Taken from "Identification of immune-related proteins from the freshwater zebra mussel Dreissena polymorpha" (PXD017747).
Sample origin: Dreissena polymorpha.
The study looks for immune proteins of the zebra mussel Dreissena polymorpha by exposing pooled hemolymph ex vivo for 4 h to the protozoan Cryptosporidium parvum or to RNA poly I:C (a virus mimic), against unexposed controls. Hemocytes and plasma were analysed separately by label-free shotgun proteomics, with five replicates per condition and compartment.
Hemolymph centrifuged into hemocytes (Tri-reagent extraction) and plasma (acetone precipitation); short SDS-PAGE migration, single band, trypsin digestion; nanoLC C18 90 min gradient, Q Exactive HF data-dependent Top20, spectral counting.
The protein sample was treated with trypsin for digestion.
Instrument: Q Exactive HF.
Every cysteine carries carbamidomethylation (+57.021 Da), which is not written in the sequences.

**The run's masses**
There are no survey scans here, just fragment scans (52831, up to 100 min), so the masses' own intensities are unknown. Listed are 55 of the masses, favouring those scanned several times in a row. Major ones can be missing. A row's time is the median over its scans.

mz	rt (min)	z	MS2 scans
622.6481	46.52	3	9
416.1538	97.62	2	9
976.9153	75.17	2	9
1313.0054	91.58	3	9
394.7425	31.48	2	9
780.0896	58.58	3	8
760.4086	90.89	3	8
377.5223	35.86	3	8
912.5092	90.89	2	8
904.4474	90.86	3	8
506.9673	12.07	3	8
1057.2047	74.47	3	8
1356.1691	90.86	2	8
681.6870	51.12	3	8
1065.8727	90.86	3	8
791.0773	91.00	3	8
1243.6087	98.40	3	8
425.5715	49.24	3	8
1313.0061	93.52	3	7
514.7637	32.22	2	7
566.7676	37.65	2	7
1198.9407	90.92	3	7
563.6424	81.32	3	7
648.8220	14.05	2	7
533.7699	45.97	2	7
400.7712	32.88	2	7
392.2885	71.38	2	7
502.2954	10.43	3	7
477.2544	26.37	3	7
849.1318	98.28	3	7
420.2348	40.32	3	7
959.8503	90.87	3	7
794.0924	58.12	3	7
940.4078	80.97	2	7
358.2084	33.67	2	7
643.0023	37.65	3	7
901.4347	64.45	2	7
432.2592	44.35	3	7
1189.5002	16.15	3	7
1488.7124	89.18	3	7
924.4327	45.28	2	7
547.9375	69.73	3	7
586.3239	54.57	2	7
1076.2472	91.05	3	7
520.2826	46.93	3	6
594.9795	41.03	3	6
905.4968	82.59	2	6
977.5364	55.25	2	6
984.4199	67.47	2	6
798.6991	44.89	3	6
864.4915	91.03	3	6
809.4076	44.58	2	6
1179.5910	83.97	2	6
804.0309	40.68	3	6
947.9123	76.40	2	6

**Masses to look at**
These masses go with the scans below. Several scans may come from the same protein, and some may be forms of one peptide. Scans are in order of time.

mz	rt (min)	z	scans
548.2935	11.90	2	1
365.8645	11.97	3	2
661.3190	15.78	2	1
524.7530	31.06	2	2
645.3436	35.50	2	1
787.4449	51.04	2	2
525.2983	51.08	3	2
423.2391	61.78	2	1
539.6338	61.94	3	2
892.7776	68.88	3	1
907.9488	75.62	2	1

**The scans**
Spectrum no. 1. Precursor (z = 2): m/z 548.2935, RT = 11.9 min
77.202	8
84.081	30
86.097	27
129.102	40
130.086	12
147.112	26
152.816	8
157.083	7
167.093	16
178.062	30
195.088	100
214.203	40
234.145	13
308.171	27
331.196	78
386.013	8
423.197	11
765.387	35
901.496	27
Matches:
* GHLDKVDPSK - secure, 99%
Source protein: ATP synthase alpha subunit C-terminal domain-containing protein (DPMN_112918, A0A9D4KHR7)
Peak assignments: 147.112 is y1, 234.145 is y2, 331.196 is y3, 901.496 is y8, 195.088 is b2, 308.171 is b3, 423.197 is b4, 765.387 is b7, 129.102 is y1-18, 130.086 is y1-17, 167.093 is a2, 84.081 is imm. K-17, 86.097 is imm. L/I

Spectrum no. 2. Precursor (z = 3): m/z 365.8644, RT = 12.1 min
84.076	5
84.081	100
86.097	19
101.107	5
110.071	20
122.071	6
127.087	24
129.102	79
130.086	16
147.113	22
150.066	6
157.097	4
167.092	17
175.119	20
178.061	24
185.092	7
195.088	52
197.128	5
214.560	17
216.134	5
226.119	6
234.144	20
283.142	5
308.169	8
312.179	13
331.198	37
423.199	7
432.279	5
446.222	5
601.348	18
The same neutral mass as scan 1, in a different charge state and at about the same time. Shared peaks include that scan's b2, b3, b4, y1, y2 and y3.
Matches:
* GHLDKVDPSK - secure, 99%
Source protein: ATP synthase alpha subunit C-terminal domain-containing protein (DPMN_112918, A0A9D4KHR7)
Peak assignments: 147.113 is y1, 234.144 is y2, 331.198 is y3, 446.222 is y4, 195.088 is b2, 308.169 is b3, 423.199 is b4, 129.102 is y1-18, 130.086 is y1-17, 216.134 is y2-18, 157.097 is y3-18^2, 167.092 is a2, 185.092 is int. PS, 84.081 is imm. K-17, 86.097 is imm. L/I, 101.107 is imm. K, 110.071 is imm. H

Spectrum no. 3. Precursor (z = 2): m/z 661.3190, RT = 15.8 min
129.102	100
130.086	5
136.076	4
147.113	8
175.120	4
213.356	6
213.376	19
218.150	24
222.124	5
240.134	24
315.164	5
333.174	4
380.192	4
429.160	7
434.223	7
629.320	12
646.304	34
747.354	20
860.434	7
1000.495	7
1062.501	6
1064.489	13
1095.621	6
Matches:
* EKGM(+15.99)ITPDTDAK - secure, 99%
Source protein: ATP synthase alpha subunit C-terminal domain-containing protein (DPMN_112918, A0A9D4KHR7)
Peak assignments: 147.113 is y1, 218.150 is y2, 333.174 is y3, 434.223 is y4, 646.304 is y6, 747.354 is y7, 860.434 is y8, 1064.489 is y10, 315.164 is b3, 129.102 is y1-18, 130.086 is y1-17, 1000.495 is y10-64, 240.134 is b2-18, 629.320 is parent-64^2, 429.160 is int. PDTD

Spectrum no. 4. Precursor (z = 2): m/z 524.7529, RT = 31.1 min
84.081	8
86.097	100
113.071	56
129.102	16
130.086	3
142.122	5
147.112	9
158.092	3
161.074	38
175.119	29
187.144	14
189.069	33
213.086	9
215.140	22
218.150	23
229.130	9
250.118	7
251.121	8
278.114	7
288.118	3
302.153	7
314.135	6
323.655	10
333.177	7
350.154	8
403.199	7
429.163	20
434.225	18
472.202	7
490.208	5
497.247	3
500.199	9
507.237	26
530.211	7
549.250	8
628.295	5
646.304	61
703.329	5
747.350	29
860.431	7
Against scan 3, the neutral mass is about 273.13 Da lighter. Shared peaks include scan 3's y1, y2, y3, y4, y6, y7 and y8.
Matches:
* GMITPDTDAK - secure, 99%
Source protein: ATP synthase alpha subunit C-terminal domain-containing protein (DPMN_112918, A0A9D4KHR7)
Peak assignments: 147.112 is y1, 218.150 is y2, 333.177 is y3, 434.225 is y4, 549.250 is y5, 646.304 is y6, 323.655 is y6^2, 747.350 is y7, 860.431 is y8, 189.069 is b2, 302.153 is b3, 403.199 is b4, 129.102 is y1-18, 130.086 is y1-17, 628.295 is y6-18, 161.074 is a2, 187.144 is int. IT-28, 213.086 is int. PD, 215.140 is int. IT, 288.118 is int. TDA, 314.135 is int. TPD, 429.163 is int. PDTD, 500.199 is int. PDTDA, 84.081 is imm. K-17, 86.097 is imm. L/I

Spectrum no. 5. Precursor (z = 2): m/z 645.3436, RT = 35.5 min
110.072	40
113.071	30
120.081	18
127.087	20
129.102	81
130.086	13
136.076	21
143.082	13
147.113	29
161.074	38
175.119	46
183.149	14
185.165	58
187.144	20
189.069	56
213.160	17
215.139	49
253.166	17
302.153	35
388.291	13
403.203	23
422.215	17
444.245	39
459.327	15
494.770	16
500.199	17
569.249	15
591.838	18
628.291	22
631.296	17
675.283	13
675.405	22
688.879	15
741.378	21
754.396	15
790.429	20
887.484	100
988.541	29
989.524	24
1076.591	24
Against scan 4, this peptide measures about 241.18 Da heavier. Shared peaks include that scan's b2, b3, b4 and y1. Moved by the same mass, divided by the ion's charge: scan 4's y2 to 459.327 (y4 here), y4 to 675.405 (y6 here), y5 to 790.429 (y7 here), y6 to 887.484 (y8 here), y6^2 to 444.245 (y8^2 here).
Matches:
* GMITPDTDAKLK - secure, 99%
Source protein: ATP synthase alpha subunit C-terminal domain-containing protein (DPMN_112918, A0A9D4KHR7)
Peak assignments: 147.113 is y1, 388.291 is y3, 459.327 is y4, 675.405 is y6, 790.429 is y7, 887.484 is y8, 444.245 is y8^2, 988.541 is y9, 494.770 is y9^2, 189.069 is b2, 302.153 is b3, 403.203 is b4, 129.102 is y1-18, 130.086 is y1-17, 161.074 is a2, 187.144 is int. IT-28, 215.139 is int. IT, 500.199 is int. PDTDA, 628.291 is int. PDTDAK

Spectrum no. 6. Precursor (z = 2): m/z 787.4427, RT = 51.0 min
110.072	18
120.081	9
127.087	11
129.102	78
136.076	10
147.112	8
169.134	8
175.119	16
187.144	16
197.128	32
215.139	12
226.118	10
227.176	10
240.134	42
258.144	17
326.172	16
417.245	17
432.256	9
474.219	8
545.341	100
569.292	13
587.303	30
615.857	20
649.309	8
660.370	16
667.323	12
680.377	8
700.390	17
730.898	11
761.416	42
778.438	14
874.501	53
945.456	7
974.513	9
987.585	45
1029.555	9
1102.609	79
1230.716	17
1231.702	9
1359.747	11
Matches:
* LTEKDLLTDIREK - secure, 99%
Source protein: ATP synthase alpha subunit C-terminal domain-containing protein (DPMN_112918, A0A9D4KHR7)
Peak assignments: 147.112 is y1, 432.256 is y3, 545.341 is y4, 660.370 is y5, 761.416 is y6, 874.501 is y7, 987.585 is y8, 1102.609 is y9, 1230.716 is y10, 615.857 is y10^2, 1359.747 is y11, 680.377 is y11^2, 730.898 is y12^2, 215.139 is b2, 587.303 is b5, 700.390 is b6, 1029.555 is b9, 129.102 is y1-18, 258.144 is y2-18, 197.128 is b2-18, 326.172 is b3-18, 569.292 is b5-18, 187.144 is a2, 778.438 is parent-18^2, 227.176 is int. LL, 474.219 is int. TEKD

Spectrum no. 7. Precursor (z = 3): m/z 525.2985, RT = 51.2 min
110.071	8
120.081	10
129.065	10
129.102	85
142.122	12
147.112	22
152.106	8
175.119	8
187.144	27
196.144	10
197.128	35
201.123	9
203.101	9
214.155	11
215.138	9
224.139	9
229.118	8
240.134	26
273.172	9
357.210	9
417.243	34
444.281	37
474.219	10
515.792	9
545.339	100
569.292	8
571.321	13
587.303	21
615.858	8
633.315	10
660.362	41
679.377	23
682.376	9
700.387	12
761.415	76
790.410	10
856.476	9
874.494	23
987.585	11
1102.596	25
Same neutral mass as scan 6, in a different charge state and at about the same time. Shared peaks include scan 6's y1, y4, y5, y6, y7, y8, y9 and y10^2.
Matches:
* LTEKDLLTDIREK - secure, 99%
Source protein: ATP synthase alpha subunit C-terminal domain-containing protein (DPMN_112918, A0A9D4KHR7)
Peak assignments: 147.112 is y1, 545.339 is y4, 273.172 is y4^2, 660.362 is y5, 761.415 is y6, 874.494 is y7, 987.585 is y8, 1102.596 is y9, 615.858 is y10^2, 215.138 is b2, 587.303 is b5, 700.387 is b6, 129.102 is y1-18, 856.476 is y7-18, 197.128 is b2-18, 569.292 is b5-18, 682.376 is b6-18, 187.144 is a2, 201.123 is int. DL-28, 229.118 is int. DL, 357.210 is int. KDL, 474.219 is int. TEKD

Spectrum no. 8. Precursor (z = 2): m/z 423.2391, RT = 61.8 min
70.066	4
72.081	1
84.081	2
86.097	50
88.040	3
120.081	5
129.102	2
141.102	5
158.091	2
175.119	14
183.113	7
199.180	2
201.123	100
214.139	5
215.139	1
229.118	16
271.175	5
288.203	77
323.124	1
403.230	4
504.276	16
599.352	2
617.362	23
Matches:
* DLLTDIR - probable, 95%
Source protein: ATP synthase alpha subunit C-terminal domain-containing protein (DPMN_112918, A0A9D4KHR7)
Peak assignments: 175.119 is y1, 288.203 is y2, 403.230 is y3, 504.276 is y4, 617.362 is y5, 229.118 is b2, 158.091 is y1-17, 271.175 is y2-17, 599.352 is y5-18, 88.040 is a1, 201.123 is a2, 215.139 is int. LT, 86.097 is imm. L/I

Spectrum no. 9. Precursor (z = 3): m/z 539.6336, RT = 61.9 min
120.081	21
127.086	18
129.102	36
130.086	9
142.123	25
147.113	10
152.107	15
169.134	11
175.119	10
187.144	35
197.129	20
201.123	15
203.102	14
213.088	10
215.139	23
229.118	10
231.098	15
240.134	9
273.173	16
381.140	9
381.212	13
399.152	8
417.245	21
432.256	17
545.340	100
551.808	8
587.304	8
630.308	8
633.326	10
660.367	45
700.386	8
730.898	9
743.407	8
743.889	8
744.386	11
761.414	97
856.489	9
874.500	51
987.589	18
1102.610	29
Compared with scan 7, this peptide measures about 43.01 Da heavier. The peaks in common include that scan's y1, y4, y4^2, y5, y6, y7, y8 and y9. Moved by the same mass: that scan's b5 to 630.308.
Matches:
* (+43.01)-LTEKDLLTDIREK - uncertain, 60%
* LTEK(+43.01)DLLTDIREK - outside chance, 30%
Source protein: ATP synthase alpha subunit C-terminal domain-containing protein (DPMN_112918, A0A9D4KHR7)
Peak assignments (first sequence): 147.113 is y1, 432.256 is y3, 545.340 is y4, 273.173 is y4^2, 660.367 is y5, 761.414 is y6, 381.212 is y6^2, 874.500 is y7, 987.589 is y8, 1102.610 is y9, 551.808 is y9^2, 730.898 is y12^2, 630.308 is b5, 130.086 is y1-17, 744.386 is y6-17, 240.134 is b2-18, 129.102 is a1, 187.144 is int. LT-28, 197.129 is int. LT-18, 201.123 is int. DL-28, 203.102 is int. TE-28, 213.088 is int. TE-18, 215.139 is int. LT, 229.118 is int. DL, 231.098 is int. TE

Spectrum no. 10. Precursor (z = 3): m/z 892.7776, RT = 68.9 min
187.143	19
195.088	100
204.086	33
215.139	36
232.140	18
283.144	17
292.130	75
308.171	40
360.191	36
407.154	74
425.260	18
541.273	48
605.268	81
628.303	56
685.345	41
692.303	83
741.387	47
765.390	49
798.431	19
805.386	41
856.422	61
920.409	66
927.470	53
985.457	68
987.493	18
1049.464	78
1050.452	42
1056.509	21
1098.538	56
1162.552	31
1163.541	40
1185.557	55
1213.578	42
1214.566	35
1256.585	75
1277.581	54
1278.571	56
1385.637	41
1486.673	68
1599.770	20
Relative to scan 1, the neutral mass is about 1580.74 Da heavier. Recurring here: that scan's b2, b3 and b7.
Matches:
* GHLDKVDPSKITEAEEELMEHIR - secure, 99%
Source protein: ATP synthase alpha subunit C-terminal domain-containing protein (DPMN_112918, A0A9D4KHR7)
Peak assignments: 425.260 is y3, 685.345 is y5, 798.431 is y6, 927.470 is y7, 1056.509 is y8, 1185.557 is y9, 1256.585 is y10, 1385.637 is y11, 1486.673 is y12, 1599.770 is y13, 195.088 is b2, 308.171 is b3, 765.390 is b7, 987.493 is b18-18^2
Apparently also in the isolation window: LTYQDLEDLSPM(+15.99)EGR (2+), giving 215.139 is b2, 232.140 is y2, 605.268 is y5, 692.303 is y6, 805.386 is y7, 920.409 is y8, 1049.464 is y9

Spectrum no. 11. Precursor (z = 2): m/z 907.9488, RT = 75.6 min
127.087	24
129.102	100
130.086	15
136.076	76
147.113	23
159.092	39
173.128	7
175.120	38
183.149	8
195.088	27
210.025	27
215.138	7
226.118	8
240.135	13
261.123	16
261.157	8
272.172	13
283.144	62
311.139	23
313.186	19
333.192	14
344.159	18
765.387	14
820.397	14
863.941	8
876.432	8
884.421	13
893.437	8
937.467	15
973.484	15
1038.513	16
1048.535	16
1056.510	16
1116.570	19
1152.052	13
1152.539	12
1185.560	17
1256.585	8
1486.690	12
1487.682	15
Against scan 10, the neutral mass is about 861.43 Da lighter. The peaks in common include scan 10's y8, y9 and y12.
Matches:
* SKITEAEEELMEHIR - uncertain, 60%
* KSITEAEEELMEHIR - outside chance, 20%
* anything else - outside chance, 20%
Source protein: ATP synthase alpha subunit C-terminal domain-containing protein (DPMN_112918, A0A9D4KHR7), if the peptide is right
Peak assignments (first sequence): 175.120 is y1, 1056.510 is y8, 1185.560 is y9, 1486.690 is y12, 1038.513 is y8-18, 1487.682 is y12 13C

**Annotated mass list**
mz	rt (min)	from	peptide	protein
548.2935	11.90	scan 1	GHLDKVDPSK	ATP synthase alpha subunit C-terminal domain-containing protein (A0A9D4KHR7)
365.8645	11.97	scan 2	GHLDKVDPSK	ATP synthase alpha subunit C-terminal domain-containing protein (A0A9D4KHR7)
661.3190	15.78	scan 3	EKGM(+15.99)ITPDTDAK	ATP synthase alpha subunit C-terminal domain-containing protein (A0A9D4KHR7)
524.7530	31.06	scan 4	GMITPDTDAK	ATP synthase alpha subunit C-terminal domain-containing protein (A0A9D4KHR7)
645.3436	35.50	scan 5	GMITPDTDAKLK	ATP synthase alpha subunit C-terminal domain-containing protein (A0A9D4KHR7)
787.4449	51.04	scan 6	LTEKDLLTDIREK	ATP synthase alpha subunit C-terminal domain-containing protein (A0A9D4KHR7)
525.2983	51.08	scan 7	LTEKDLLTDIREK	ATP synthase alpha subunit C-terminal domain-containing protein (A0A9D4KHR7)
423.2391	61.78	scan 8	DLLTDIR	ATP synthase alpha subunit C-terminal domain-containing protein (A0A9D4KHR7)
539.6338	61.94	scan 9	(+43.01)-LTEKDLLTDIREK (site uncertain)	ATP synthase alpha subunit C-terminal domain-containing protein (A0A9D4KHR7)
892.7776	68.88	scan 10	GHLDKVDPSKITEAEEELMEHIR	ATP synthase alpha subunit C-terminal domain-containing protein (A0A9D4KHR7)
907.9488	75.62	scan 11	SKITEAEEELMEHIR (uncertain)	ATP synthase alpha subunit C-terminal domain-containing protein (A0A9D4KHR7), if the peptide is right

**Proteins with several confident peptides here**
- Scans 1, 2, 3, 4, 5, 6, 7, 8, 9 and 10: 7 peptides of ATP synthase alpha subunit C-terminal domain-containing protein (DPMN_112918, A0A9D4KHR7). These scans cover residues 16-63 of its 77 residues. Scan 11 may belong here too.